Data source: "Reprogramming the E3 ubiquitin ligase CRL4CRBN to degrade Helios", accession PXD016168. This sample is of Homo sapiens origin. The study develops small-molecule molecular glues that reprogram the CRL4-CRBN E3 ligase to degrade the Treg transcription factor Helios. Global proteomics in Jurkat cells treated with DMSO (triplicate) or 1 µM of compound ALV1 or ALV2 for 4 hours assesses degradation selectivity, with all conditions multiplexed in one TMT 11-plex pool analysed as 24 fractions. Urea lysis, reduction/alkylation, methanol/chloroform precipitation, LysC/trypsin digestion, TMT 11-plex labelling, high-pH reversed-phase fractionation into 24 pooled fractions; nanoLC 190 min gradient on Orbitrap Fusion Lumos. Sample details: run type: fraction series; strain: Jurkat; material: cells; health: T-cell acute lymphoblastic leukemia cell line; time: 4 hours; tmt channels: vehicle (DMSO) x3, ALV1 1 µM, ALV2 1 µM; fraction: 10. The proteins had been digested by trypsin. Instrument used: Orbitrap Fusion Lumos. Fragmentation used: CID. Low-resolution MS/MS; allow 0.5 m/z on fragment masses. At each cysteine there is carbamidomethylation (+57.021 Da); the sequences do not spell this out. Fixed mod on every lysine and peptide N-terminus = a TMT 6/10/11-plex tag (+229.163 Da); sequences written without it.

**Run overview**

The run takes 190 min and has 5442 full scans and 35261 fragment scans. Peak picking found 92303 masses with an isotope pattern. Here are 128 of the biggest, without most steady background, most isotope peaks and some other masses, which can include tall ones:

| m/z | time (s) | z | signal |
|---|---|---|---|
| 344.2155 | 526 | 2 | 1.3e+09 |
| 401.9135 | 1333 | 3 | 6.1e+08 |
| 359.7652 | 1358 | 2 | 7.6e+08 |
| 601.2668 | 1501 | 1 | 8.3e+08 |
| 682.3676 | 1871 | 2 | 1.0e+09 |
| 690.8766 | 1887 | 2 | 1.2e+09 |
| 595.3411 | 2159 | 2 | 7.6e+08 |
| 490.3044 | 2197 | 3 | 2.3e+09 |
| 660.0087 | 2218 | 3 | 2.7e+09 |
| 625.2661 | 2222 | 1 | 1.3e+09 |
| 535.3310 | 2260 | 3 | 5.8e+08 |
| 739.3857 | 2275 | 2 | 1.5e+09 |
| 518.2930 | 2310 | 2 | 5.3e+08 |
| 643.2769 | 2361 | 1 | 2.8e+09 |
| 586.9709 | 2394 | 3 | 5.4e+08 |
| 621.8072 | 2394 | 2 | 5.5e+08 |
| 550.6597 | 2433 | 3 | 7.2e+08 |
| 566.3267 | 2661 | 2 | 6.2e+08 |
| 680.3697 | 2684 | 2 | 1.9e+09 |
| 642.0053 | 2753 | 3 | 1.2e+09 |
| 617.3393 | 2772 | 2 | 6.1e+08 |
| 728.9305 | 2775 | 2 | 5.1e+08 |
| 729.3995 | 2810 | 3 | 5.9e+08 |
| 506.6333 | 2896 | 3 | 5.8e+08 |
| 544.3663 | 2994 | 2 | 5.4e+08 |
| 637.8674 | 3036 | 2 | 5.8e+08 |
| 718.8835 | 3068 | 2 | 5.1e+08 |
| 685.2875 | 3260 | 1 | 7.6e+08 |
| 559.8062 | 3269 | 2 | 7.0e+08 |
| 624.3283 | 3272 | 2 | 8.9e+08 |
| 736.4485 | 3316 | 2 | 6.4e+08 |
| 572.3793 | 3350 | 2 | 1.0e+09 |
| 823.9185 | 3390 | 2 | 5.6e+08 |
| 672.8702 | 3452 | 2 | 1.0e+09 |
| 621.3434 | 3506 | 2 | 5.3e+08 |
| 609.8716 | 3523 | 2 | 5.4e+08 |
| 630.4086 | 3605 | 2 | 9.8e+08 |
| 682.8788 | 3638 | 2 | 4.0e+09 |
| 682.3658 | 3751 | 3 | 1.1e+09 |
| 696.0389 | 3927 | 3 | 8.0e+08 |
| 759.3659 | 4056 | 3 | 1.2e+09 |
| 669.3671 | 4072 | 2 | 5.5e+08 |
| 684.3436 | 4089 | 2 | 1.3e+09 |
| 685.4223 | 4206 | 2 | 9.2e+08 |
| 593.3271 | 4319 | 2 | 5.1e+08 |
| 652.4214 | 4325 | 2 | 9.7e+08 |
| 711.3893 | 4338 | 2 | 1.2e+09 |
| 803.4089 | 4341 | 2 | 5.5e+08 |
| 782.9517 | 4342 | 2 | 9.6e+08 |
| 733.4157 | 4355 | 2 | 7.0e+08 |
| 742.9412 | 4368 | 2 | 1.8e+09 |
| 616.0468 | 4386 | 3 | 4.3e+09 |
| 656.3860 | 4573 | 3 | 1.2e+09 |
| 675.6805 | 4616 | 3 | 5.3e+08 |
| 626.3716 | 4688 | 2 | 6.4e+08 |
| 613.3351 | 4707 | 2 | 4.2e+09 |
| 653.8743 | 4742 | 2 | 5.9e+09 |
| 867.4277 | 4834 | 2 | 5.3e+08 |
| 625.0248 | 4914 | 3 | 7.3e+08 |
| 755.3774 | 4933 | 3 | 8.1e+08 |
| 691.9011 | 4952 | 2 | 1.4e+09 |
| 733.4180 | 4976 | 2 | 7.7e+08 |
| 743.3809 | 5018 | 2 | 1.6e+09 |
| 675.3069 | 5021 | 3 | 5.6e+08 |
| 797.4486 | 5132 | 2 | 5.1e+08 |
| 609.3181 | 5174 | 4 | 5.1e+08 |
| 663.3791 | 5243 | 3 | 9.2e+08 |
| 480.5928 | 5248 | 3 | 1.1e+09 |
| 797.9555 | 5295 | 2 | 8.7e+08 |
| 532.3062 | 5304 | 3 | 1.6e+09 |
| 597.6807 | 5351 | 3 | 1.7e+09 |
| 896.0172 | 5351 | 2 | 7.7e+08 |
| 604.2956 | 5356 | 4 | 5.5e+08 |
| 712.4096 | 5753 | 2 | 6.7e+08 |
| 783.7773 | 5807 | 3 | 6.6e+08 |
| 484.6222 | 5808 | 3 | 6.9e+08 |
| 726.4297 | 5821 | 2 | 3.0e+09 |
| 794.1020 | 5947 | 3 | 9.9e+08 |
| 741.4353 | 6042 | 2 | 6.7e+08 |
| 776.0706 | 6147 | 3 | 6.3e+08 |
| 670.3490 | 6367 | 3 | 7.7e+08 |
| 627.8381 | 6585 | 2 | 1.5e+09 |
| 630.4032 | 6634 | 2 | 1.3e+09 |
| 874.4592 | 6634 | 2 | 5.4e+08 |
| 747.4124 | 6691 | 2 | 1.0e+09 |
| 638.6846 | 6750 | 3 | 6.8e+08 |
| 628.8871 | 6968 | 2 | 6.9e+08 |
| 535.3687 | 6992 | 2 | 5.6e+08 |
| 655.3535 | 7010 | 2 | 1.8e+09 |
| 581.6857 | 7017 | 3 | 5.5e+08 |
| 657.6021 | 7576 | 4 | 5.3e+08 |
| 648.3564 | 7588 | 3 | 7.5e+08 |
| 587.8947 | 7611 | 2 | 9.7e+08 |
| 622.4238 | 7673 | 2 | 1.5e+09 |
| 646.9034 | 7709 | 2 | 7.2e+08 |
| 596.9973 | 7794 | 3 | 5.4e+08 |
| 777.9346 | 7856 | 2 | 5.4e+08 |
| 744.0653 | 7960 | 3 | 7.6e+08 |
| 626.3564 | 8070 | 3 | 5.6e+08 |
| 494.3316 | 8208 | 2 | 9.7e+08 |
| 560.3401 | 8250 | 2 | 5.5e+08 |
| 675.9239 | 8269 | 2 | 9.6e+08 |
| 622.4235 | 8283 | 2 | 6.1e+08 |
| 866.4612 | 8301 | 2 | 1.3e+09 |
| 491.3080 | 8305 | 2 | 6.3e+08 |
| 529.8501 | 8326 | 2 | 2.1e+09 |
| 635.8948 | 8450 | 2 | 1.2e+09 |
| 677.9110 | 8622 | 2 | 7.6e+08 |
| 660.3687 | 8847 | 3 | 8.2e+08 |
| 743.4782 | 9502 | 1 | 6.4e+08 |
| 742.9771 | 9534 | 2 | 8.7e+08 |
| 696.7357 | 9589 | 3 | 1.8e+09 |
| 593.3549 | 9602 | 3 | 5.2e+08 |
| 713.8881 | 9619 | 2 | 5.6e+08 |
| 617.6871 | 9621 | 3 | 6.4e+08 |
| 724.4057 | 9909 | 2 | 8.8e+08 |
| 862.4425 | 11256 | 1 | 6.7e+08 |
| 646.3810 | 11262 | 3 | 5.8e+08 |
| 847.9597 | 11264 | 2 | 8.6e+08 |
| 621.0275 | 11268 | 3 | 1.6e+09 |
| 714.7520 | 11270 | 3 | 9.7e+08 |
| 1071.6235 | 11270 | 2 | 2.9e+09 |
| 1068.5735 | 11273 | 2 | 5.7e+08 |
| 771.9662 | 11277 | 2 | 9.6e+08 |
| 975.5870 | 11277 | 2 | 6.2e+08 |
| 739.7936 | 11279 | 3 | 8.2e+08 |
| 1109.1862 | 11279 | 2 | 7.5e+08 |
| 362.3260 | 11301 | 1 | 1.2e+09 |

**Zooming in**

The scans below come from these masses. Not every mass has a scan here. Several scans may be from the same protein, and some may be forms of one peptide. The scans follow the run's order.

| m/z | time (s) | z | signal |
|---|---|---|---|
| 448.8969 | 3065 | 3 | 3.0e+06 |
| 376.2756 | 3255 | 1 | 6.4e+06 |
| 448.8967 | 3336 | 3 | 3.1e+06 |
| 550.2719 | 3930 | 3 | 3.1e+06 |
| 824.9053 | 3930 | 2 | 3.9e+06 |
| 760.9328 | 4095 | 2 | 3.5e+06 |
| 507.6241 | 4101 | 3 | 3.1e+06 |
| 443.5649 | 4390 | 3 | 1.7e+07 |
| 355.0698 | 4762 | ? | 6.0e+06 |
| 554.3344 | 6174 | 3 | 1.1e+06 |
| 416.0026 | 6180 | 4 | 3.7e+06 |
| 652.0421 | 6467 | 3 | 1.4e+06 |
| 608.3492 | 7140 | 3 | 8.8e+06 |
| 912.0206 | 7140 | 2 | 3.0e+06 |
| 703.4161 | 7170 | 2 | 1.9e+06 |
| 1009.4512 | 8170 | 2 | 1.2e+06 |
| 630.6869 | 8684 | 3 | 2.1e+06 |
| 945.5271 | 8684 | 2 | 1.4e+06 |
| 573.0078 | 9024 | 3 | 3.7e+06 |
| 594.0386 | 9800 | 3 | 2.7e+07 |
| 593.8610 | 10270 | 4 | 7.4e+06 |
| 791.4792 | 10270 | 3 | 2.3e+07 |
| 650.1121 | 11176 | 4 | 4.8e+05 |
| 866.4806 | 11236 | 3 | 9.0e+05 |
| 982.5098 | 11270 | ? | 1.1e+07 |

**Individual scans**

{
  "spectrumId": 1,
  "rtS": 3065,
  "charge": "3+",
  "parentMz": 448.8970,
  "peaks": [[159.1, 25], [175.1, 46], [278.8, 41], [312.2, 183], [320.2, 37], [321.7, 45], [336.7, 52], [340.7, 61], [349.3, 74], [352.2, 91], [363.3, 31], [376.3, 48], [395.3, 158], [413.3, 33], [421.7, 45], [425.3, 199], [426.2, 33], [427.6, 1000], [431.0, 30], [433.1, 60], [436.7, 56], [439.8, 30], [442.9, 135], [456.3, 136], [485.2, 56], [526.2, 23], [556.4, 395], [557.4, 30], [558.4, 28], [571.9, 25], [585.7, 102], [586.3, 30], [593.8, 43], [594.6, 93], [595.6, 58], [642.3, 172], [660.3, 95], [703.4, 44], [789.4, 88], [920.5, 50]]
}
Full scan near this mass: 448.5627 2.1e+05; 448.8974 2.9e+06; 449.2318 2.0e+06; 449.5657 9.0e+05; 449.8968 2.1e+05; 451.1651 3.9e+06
Labelled peaks: 175.1 -> y1, 312.2 -> y2, 425.3 -> y3, 556.4 -> y4, 278.8 -> y4(2+), 703.4 -> y5, 352.2 -> y5(2+), 456.3 -> b2, 642.3 -> b3, 789.4 -> b4, 395.3 -> b4(2+), 920.5 -> b5, 585.7 -> b7(2+), 442.9 -> prec-H2O(3+), 159.1 -> immonium W, 426.2 -> y3+i, 557.4 -> y4+i
Possible sequences:
* PEWM[Oxidation]MIHR, 0.99
Protein: Chromodomain-helicase-DNA-binding protein 4 (CHD4, Q14839) (or a close relative)

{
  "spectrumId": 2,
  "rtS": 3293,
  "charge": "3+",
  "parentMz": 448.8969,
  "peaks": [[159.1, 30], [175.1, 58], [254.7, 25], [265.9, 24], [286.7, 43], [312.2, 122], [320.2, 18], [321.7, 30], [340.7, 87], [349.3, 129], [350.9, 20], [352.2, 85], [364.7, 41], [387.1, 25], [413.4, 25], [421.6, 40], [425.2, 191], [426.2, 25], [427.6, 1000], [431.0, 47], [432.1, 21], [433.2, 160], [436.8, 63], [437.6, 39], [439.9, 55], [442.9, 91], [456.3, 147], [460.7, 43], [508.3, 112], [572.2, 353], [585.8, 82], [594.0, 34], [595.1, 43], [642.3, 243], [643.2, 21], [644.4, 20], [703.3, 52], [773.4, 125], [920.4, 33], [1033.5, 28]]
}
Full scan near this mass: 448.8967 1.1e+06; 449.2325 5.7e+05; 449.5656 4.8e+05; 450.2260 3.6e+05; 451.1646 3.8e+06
Same precursor as scan 1, but 4 min later. A modification may sit on another residue here, which would move the fragments between the two sites. Shared peaks include that scan's b3, b5, b7(2+), y1, y2, y3, y5 and y5(2+).
Labelled peaks: 175.1 -> y1, 312.2 -> y2, 425.2 -> y3, 572.2 -> y4, 286.7 -> y4(2+), 703.3 -> y5, 352.2 -> y5(2+), 456.3 -> b2, 642.3 -> b3, 773.4 -> b4, 387.1 -> b4(2+), 920.4 -> b5, 460.7 -> b5(2+), 1033.5 -> b6, 585.8 -> b7(2+), 508.3 -> b6-H2O(2+), 442.9 -> prec-H2O(3+), 159.1 -> immonium W, 426.2 -> y3+i, 643.2 -> b3+i
Possible sequences:
* PEWMM[Oxidation]IHR, 0.99
Protein: Chromodomain-helicase-DNA-binding protein 4 (CHD4, Q14839) (or a close relative)

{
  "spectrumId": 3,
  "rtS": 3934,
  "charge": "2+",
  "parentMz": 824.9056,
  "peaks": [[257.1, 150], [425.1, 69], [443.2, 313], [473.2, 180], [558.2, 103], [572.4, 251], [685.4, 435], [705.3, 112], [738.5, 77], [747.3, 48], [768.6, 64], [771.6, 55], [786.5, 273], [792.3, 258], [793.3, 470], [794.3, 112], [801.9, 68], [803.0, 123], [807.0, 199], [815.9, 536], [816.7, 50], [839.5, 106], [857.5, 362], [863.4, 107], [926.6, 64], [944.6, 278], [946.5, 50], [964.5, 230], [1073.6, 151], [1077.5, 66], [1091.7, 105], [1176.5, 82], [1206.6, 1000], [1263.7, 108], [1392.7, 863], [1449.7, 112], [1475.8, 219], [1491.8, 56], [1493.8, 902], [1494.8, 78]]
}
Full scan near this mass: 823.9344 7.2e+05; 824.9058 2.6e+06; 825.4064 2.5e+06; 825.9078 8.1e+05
Labelled peaks: 257.1 -> y2, 443.2 -> y4, 558.2 -> y5, 705.3 -> y6, 792.3 -> y7, 863.4 -> y8, 964.5 -> y9, 1077.5 -> y10, 1176.5 -> y11, 473.2 -> b3, 572.4 -> b4, 685.4 -> b5, 786.5 -> b6, 857.5 -> b7, 944.6 -> b8, 1091.7 -> b9, 1206.6 -> b10, 1263.7 -> b11, 1392.7 -> b12, 1493.8 -> b13, 425.1 -> y4-H2O, 946.5 -> y9-H2O, 768.6 -> b6-H2O, 839.5 -> b7-H2O, 926.6 -> b8-H2O, 1073.6 -> b9-H2O, 1475.8 -> b13-H2O, 815.9 -> prec-H2O(2+), 816.7 -> prec-NH3(2+), 1494.8 -> b13+i
Possible sequences:
* GGEVITASFDGETH, 0.99
Protein: Sex comb on midleg-like protein 2 (SCML2, Q9UQR0)

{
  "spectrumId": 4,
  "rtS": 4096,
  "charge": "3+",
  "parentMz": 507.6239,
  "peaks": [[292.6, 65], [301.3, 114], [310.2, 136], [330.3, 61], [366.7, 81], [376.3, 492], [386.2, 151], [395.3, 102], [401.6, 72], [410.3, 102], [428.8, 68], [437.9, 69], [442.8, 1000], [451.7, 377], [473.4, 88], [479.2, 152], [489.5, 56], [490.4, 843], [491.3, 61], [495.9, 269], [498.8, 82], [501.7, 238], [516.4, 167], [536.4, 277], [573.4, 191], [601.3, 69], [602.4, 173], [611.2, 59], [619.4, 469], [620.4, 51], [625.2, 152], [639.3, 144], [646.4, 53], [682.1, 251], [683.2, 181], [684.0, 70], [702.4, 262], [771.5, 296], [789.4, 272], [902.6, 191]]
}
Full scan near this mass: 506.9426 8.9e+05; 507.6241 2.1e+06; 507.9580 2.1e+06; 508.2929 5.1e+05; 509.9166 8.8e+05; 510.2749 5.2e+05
Labelled peaks: 376.3 -> y1, 490.4 -> y2, 619.4 -> y3, 310.2 -> y3(2+), 366.7 -> y4(2+), 410.3 -> y5(2+), 702.4 -> b4, 789.4 -> b5, 395.3 -> b5(2+), 902.6 -> b6, 451.7 -> b6(2+), 516.4 -> b7(2+), 473.4 -> y2-NH3, 601.3 -> y3-H2O, 602.4 -> y3-NH3, 771.5 -> b5-H2O, 386.2 -> b5-H2O(2+), 442.8 -> b6-H2O(2+), 573.4 -> b3 or b8(2+), 501.7 -> prec-H2O(3+), 491.3 -> y2+i, 620.4 -> y3+i
Possible sequences:
* ETIESLENK, 0.99
Protein: Centrosomal protein of 135 kDa (CEP135, Q66GS9)

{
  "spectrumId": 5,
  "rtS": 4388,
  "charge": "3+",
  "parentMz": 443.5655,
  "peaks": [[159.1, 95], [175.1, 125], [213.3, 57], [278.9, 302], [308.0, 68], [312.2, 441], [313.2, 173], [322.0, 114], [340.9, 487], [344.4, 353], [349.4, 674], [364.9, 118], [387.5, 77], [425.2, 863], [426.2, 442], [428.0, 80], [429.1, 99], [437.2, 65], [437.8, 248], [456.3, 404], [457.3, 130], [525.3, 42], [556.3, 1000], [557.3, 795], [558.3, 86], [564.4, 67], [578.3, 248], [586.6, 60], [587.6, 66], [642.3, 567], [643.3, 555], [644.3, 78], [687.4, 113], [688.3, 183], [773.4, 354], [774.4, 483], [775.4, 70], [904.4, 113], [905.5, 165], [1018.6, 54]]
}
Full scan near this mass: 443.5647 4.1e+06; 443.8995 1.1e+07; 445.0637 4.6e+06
Against scan 2, this peptide measures about 15.99 Da lighter. The peaks in common include that scan's b2, b3, b4, b4(2+), y1, y2 and y3. Moved by the same mass, divided by the ion's charge: scan 2's b5 to 904.4, b7(2+) to 578.3, y4 to 556.3, y4(2+) to 278.9, y5 to 687.4.
Labelled peaks: 175.1 -> y1, 312.2 -> y2, 425.2 -> y3, 213.3 -> y3(2+), 556.3 -> y4, 278.9 -> y4(2+), 687.4 -> y5, 344.4 -> y5(2+), 437.2 -> y6(2+), 456.3 -> b2, 642.3 -> b3, 322.0 -> b3(2+), 773.4 -> b4, 387.5 -> b4(2+), 904.4 -> b5, 578.3 -> b7(2+), 159.1 -> immonium W, 457.3 -> b2+i
Possible sequences:
* PEWMMIHR, 0.99
Protein: Chromodomain-helicase-DNA-binding protein 4 (CHD4, Q14839) (or a close relative)

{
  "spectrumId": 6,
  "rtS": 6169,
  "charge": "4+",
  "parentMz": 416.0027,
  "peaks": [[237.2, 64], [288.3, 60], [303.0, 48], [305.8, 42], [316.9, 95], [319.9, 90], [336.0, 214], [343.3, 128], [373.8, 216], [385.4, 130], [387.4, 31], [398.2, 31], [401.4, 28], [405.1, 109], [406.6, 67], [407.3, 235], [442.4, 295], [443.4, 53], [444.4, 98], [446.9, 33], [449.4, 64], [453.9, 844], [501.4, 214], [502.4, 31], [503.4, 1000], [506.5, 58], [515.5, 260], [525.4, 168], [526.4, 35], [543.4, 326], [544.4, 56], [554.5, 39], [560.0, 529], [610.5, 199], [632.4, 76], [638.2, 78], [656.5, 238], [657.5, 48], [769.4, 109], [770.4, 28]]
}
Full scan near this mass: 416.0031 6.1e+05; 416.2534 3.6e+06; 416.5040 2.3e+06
Labelled peaks: 288.3 -> y2, 387.4 -> y3, 444.4 -> y4, 501.4 -> y5, 632.4 -> y6, 316.9 -> y6(2+), 769.4 -> y7, 385.4 -> y7(2+), 453.9 -> y8(2+), 503.4 -> y9(2+), 336.0 -> y9(3+), 560.0 -> y10(2+), 373.8 -> y10(3+), 610.5 -> y11(2+), 343.3 -> b1, 442.4 -> b2, 543.4 -> b3, 656.5 -> b4, 446.9 -> b6(2+), 638.2 -> b10(2+), 525.4 -> b3-H2O, 506.5 -> b7-H2O(2+), 515.5 -> b7(2+) or a3, 443.4 -> b2+i, 502.4 -> y5+i, 526.4 -> b3-H2O+i, 544.4 -> b3+i, 657.5 -> b4+i, 770.4 -> y7+i
Possible sequences:
* LVTLVHHMGGVIR, 0.99
Protein: Protein ECT2 (ECT2, Q9H8V3)

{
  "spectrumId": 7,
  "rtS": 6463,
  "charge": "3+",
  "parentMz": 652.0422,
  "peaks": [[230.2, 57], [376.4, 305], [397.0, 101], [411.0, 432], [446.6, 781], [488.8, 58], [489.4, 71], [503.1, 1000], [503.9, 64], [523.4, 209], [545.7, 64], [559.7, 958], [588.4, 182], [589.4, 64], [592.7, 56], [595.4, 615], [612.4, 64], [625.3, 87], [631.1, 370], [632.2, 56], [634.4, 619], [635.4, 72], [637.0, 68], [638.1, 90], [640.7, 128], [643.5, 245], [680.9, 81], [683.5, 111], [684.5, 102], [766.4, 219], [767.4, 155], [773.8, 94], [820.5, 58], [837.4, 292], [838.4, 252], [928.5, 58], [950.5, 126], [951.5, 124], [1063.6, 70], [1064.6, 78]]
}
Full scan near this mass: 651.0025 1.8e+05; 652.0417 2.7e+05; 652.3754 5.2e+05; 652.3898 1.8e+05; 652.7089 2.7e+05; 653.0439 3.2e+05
Labelled peaks: 595.4 -> y5, 766.4 -> y7, 837.4 -> y8, 950.5 -> y9, 1063.6 -> y10, 612.4 -> b4, 683.5 -> b5, 820.5 -> b6, 411.0 -> b6(2+), 446.6 -> b7(2+), 503.1 -> b8(2+), 559.7 -> b9(2+), 680.9 -> b12(2+), 773.8 -> b14(2+), 523.4 -> y10-H2O(2+)
Possible sequences:
* VLLGAHALLANGSVM[Oxidation]SR, 0.99
Protein: Translation initiation factor eIF2B subunit delta (EIF2B4, Q9UI10)

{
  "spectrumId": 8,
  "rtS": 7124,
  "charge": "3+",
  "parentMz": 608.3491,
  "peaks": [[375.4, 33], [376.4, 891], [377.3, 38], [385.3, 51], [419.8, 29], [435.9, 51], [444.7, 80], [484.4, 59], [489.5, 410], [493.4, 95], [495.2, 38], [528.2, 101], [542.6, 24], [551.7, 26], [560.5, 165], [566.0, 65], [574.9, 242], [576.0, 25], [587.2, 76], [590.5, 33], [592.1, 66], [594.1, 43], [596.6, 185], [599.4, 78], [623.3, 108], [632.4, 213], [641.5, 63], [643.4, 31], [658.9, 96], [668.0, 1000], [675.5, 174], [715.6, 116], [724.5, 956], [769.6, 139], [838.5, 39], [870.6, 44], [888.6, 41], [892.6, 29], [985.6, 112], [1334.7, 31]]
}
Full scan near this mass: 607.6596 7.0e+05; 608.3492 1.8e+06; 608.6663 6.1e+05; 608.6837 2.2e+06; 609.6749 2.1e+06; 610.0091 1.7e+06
Labelled peaks: 376.4 -> y1, 489.5 -> y2, 560.5 -> y3, 675.5 -> y4, 838.5 -> y5, 419.8 -> y5(2+), 528.2 -> y7(2+), 592.1 -> y8(2+), 641.5 -> b4, 769.6 -> b5, 870.6 -> b6, 435.9 -> b6(2+), 985.6 -> b7, 493.4 -> b7(2+), 574.9 -> b8(2+), 632.4 -> b9(2+), 1334.7 -> b10, 668.0 -> b10(2+), 724.5 -> b11(2+), 542.6 -> y3-H2O, 484.4 -> b7-H2O(2+), 566.0 -> b8-H2O(2+), 658.9 -> b10-H2O(2+), 715.6 -> b11-H2O(2+), 623.3 -> b9-H2O(2+) or b4-H2O, 377.3 -> y1+i
Possible sequences:
* VAQLQTDYDALK, 0.99
Protein: Centrosomal protein of 135 kDa (CEP135, Q66GS9)

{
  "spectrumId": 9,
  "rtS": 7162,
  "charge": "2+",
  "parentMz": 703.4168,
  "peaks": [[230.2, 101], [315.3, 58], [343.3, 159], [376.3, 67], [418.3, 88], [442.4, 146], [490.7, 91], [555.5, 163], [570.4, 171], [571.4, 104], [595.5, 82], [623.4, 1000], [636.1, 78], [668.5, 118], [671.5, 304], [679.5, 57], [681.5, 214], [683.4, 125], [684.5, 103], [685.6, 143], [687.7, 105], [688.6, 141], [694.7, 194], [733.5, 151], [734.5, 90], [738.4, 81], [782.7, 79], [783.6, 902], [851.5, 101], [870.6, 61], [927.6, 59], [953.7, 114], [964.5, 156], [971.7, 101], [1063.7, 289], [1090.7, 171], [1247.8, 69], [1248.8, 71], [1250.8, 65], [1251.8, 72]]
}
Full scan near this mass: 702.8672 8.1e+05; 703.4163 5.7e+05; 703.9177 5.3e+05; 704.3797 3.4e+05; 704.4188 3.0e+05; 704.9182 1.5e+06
Labelled peaks: 623.4 -> y5, 738.4 -> y6, 851.5 -> y7, 964.5 -> y8, 1063.7 -> y9, 343.3 -> b1, 442.4 -> b2, 555.5 -> b3, 668.5 -> b4, 783.6 -> b5, 870.6 -> b6, 971.7 -> b7, 418.3 -> y3-NH3, 953.7 -> b7-H2O, 315.3 -> a1, 694.7 -> prec-H2O(2+)
Possible sequences:
* IVLIDSTPYR, 0.99
Protein: Small ribosomal subunit protein eS8 (RPS8, P62241)

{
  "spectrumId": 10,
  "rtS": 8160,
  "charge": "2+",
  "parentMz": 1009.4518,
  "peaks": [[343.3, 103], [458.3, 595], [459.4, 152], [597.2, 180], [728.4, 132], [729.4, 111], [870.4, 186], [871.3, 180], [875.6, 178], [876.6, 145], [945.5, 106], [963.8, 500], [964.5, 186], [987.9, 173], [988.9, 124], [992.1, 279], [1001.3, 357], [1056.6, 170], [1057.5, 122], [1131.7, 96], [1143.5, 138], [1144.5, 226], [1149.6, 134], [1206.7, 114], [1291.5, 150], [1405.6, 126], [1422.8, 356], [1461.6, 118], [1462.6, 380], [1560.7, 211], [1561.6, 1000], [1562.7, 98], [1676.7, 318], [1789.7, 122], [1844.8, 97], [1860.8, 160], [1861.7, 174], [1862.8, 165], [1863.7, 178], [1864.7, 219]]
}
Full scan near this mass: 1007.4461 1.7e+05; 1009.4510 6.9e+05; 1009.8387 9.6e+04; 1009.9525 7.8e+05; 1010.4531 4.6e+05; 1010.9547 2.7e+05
Labelled peaks: 1461.6 -> y12, 1560.7 -> y13, 343.3 -> b1, 458.3 -> b2, 1149.6 -> b8, 1206.7 -> b9, 1422.8 -> b11, 945.5 -> b7-H2O, 1131.7 -> b8-H2O, 1001.3 -> prec-NH3(2+), 459.4 -> b2+i
Possible sequences:
* LDVGN[Deamidated]FSWGSECCTR, 0.90
Protein: Small ribosomal subunit protein eS8 (RPS8, P62241)

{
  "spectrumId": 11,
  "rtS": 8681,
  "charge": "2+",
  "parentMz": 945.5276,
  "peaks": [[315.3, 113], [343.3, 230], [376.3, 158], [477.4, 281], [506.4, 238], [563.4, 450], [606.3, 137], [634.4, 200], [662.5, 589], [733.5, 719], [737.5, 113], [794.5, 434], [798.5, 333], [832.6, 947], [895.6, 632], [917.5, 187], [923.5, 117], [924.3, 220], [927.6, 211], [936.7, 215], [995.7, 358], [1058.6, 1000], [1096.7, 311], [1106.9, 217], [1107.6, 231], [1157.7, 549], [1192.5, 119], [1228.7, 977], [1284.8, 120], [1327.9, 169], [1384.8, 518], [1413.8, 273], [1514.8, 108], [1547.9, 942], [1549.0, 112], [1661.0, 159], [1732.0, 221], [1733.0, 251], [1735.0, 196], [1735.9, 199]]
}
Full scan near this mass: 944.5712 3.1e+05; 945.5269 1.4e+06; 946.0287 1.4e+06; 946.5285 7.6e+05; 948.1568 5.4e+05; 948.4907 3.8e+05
Labelled peaks: 376.3 -> y1, 477.4 -> y2, 606.3 -> y3, 737.5 -> y4, 794.5 -> y5, 895.6 -> y6, 1058.6 -> y7, 1157.7 -> y8, 1228.7 -> y9, 1327.9 -> y10, 1384.8 -> y11, 1547.9 -> y12, 343.3 -> b1, 506.4 -> b2, 563.4 -> b3, 662.5 -> b4, 733.5 -> b5, 832.6 -> b6, 995.7 -> b7, 1096.7 -> b8, 1284.8 -> b10, 1413.8 -> b11, 1514.8 -> b12, 315.3 -> a1, 634.4 -> a4, 936.7 -> prec-H2O(2+), 1549.0 -> y12+i
Possible sequences:
* IYGVAVYTGMETK, 0.99
Protein: Phospholipid-transporting ATPase IG (ATP11C, Q8NB49)

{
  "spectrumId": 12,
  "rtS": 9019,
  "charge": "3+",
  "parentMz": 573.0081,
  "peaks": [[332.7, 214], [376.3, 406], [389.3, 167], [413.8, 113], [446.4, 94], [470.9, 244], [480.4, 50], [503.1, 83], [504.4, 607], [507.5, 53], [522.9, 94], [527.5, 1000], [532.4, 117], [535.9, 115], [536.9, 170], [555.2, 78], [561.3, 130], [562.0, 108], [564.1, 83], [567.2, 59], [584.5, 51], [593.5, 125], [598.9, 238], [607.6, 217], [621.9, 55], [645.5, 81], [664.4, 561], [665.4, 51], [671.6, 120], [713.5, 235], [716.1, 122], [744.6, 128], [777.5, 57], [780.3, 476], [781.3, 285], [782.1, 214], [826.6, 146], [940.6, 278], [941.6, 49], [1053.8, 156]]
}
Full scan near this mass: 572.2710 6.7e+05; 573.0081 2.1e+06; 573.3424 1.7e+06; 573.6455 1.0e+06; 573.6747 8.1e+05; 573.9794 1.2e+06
Labelled peaks: 376.3 -> y1, 504.4 -> y2, 664.4 -> y3, 332.7 -> y3(2+), 777.5 -> y4, 389.3 -> y4(2+), 446.4 -> y5(2+), 503.1 -> y6(2+), 584.5 -> b3, 713.5 -> b4, 826.6 -> b5, 413.8 -> b5(2+), 940.6 -> b6, 470.9 -> b6(2+), 1053.8 -> b7, 527.5 -> b7(2+), 607.6 -> b8(2+), 671.6 -> b9(2+), 665.4 -> y3+i, 941.6 -> b6+i
Possible sequences:
* LQLELNLCQK, 0.99
Protein: Centrosomal protein of 135 kDa (CEP135, Q66GS9)

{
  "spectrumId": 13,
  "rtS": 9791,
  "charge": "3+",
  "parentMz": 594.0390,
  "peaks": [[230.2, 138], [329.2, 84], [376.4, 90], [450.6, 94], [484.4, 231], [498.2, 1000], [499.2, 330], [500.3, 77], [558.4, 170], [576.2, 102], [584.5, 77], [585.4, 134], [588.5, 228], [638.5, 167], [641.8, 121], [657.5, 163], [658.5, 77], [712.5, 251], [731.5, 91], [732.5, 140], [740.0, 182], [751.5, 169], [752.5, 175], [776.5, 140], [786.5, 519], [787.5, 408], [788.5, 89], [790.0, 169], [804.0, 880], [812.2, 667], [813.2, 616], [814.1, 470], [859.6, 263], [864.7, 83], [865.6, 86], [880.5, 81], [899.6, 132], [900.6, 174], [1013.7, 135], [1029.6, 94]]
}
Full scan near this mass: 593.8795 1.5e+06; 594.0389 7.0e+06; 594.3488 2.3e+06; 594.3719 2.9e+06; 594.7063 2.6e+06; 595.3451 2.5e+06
Labelled peaks: 498.2 -> y8(2+), 558.4 -> b3, 657.5 -> b4, 786.5 -> b5, 899.6 -> b6, 450.6 -> b6(2+), 641.8 -> b9(2+), 638.5 -> y5-NH3, 751.5 -> y6-NH3, 658.5 -> b4+i
Possible sequences:
* QSLVELLIRPVQR, 0.90
Protein: Protein ECT2 (ECT2, Q9H8V3)

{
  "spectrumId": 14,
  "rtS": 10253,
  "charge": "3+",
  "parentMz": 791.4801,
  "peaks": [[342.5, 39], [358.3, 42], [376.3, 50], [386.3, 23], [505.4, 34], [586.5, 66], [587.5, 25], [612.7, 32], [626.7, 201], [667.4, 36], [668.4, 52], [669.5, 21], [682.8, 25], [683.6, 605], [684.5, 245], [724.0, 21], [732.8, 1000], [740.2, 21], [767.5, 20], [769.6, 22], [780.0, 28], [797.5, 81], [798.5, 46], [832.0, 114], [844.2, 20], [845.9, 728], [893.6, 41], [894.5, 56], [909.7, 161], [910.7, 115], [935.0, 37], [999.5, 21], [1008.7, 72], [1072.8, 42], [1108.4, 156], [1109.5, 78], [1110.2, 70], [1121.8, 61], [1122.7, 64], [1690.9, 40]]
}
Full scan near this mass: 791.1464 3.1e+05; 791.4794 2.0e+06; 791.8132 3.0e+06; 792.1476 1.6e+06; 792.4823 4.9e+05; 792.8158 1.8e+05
Labelled peaks: 376.3 -> y1, 586.5 -> y3, 683.6 -> y4, 342.5 -> y4(2+), 909.7 -> y6, 1121.8 -> y8, 740.2 -> y9(2+), 358.3 -> b1, 505.4 -> b2, 668.4 -> b3, 797.5 -> b4, 894.5 -> b5, 626.7 -> b6(2+), 732.8 -> b8(2+), 845.9 -> b10(2+), 587.5 -> y3+i, 669.5 -> b3+i, 684.5 -> y4+i, 798.5 -> b4+i, 910.7 -> y6+i
Possible sequences:
* QFYEPKPDLLPPLK, 0.99
Protein: Fanconi anemia group I protein (FANCI, Q9NVI1)

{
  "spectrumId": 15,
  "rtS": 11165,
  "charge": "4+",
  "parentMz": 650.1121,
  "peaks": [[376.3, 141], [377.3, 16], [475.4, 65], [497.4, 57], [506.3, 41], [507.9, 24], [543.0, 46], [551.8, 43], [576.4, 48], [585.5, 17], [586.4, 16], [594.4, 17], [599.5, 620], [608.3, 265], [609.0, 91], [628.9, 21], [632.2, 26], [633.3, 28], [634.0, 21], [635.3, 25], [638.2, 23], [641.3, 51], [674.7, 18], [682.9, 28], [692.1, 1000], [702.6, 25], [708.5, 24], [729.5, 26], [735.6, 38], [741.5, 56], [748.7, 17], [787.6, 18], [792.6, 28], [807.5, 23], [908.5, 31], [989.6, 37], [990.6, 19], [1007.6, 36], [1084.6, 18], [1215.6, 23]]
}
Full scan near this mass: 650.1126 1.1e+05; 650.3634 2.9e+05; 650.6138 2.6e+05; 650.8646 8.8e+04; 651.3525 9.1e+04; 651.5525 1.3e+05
Labelled peaks: 376.3 -> y1, 475.4 -> y2, 576.4 -> y3, 507.9 -> y7(2+), 692.1 -> y11(2+), 641.3 -> b4, 1215.6 -> b9, 608.3 -> b9(2+), 792.6 -> b13(2+), 599.5 -> b9-H2O(2+), 377.3 -> y1+i
Possible sequences:
* APENVTCTIPDGVPIDITVK, 0.90
Protein: General transcription factor 3C polypeptide 3 (GTF3C3, Q9Y5Q9)

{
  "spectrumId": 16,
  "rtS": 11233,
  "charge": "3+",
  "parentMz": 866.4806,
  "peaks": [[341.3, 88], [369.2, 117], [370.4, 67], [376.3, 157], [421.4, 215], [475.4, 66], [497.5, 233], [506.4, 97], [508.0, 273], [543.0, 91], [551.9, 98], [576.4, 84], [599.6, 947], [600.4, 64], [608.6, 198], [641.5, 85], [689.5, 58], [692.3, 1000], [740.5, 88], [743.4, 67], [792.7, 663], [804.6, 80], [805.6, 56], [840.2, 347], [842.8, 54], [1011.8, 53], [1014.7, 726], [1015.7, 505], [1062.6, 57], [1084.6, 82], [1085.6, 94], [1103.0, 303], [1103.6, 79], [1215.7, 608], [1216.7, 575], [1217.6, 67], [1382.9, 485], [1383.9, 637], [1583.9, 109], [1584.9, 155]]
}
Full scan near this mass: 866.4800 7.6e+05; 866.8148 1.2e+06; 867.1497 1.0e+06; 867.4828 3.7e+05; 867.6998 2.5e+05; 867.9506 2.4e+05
Same neutral mass as scan 15, in a different charge state. The peaks in common include scan 15's b9, b9(2+), b13(2+), y1, y2, y3, y7(2+) and y11(2+).
Labelled peaks: 376.3 -> y1, 475.4 -> y2, 576.4 -> y3, 689.5 -> y4, 804.6 -> y5, 1014.7 -> y7, 508.0 -> y7(2+), 1382.9 -> y11, 692.3 -> y11(2+), 641.5 -> b4, 740.5 -> b5, 421.4 -> b6(2+), 551.9 -> b8(2+), 1215.7 -> b9, 608.6 -> b9(2+), 1583.9 -> b13, 792.7 -> b13(2+), 1011.8 -> b17(2+), 1084.6 -> b8-H2O, 1085.6 -> b8-NH3, 1103.0 -> b19-H2O(2+), 370.4 -> a2, 1015.7 -> y7+i, 1216.7 -> b9+i
Possible sequences:
* APENVTCTIPDGVPIDITVK, 0.99
Protein: General transcription factor 3C polypeptide 3 (GTF3C3, Q9Y5Q9)

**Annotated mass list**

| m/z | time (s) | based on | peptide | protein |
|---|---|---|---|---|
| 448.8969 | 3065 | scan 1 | PEWM[Oxidation]MIHR | CHD4 (or a close relative) |
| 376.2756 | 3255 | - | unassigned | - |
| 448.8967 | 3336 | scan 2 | PEWMM[Oxidation]IHR | CHD4 (or a close relative) |
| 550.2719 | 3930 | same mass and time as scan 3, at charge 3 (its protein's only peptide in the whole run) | GGEVITASFDGETH | SCML2 (rests on one peptide) |
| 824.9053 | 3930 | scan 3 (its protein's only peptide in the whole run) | GGEVITASFDGETH | SCML2 (rests on one peptide) |
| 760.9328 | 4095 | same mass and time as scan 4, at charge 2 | ETIESLENK | CEP135 |
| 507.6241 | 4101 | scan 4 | ETIESLENK | CEP135 |
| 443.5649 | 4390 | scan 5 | PEWMMIHR | CHD4 (or a close relative) |
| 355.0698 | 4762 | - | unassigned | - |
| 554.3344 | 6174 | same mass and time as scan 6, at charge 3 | LVTLVHHMGGVIR | ECT2 |
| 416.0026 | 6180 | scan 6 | LVTLVHHMGGVIR | ECT2 |
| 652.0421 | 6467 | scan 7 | VLLGAHALLANGSVM[Oxidation]SR | EIF2B4 |
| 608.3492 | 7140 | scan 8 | VAQLQTDYDALK | CEP135 |
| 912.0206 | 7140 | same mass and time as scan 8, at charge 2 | VAQLQTDYDALK | CEP135 |
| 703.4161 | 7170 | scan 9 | IVLIDSTPYR | RPS8 |
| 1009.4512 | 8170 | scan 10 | LDVGN[Deamidated]FSWGSECCTR | RPS8 |
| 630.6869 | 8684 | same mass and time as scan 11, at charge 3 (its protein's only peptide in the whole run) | IYGVAVYTGMETK | ATP11C (rests on one peptide) |
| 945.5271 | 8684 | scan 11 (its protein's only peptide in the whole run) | IYGVAVYTGMETK | ATP11C (rests on one peptide) |
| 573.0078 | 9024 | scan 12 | LQLELNLCQK | CEP135 |
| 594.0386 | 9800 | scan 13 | QSLVELLIRPVQR | ECT2 |
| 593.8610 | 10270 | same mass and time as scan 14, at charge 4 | QFYEPKPDLLPPLK | FANCI |
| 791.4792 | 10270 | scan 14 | QFYEPKPDLLPPLK | FANCI |
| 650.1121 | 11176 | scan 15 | APENVTCTIPDGVPIDITVK | GTF3C3 |
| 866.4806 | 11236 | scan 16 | APENVTCTIPDGVPIDITVK | GTF3C3 |
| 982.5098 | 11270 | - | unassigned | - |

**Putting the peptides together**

- Scans 4, 8 and 12: 3 peptides of Centrosomal protein of 135 kDa (CEP135, Q66GS9). These scans cover residues 368-377, 636-644 and 1086-1097 of its 1140 residues.
- Scans 6 and 13: 2 peptides of Protein ECT2 (ECT2, Q9H8V3). These scans cover residues 195-207 and 587-599 of its 914 residues.
- Scans 9 and 10: 2 peptides of Small ribosomal subunit protein eS8 (RPS8, P62241). These scans cover residues 60-74 and 101-110 of its 208 residues.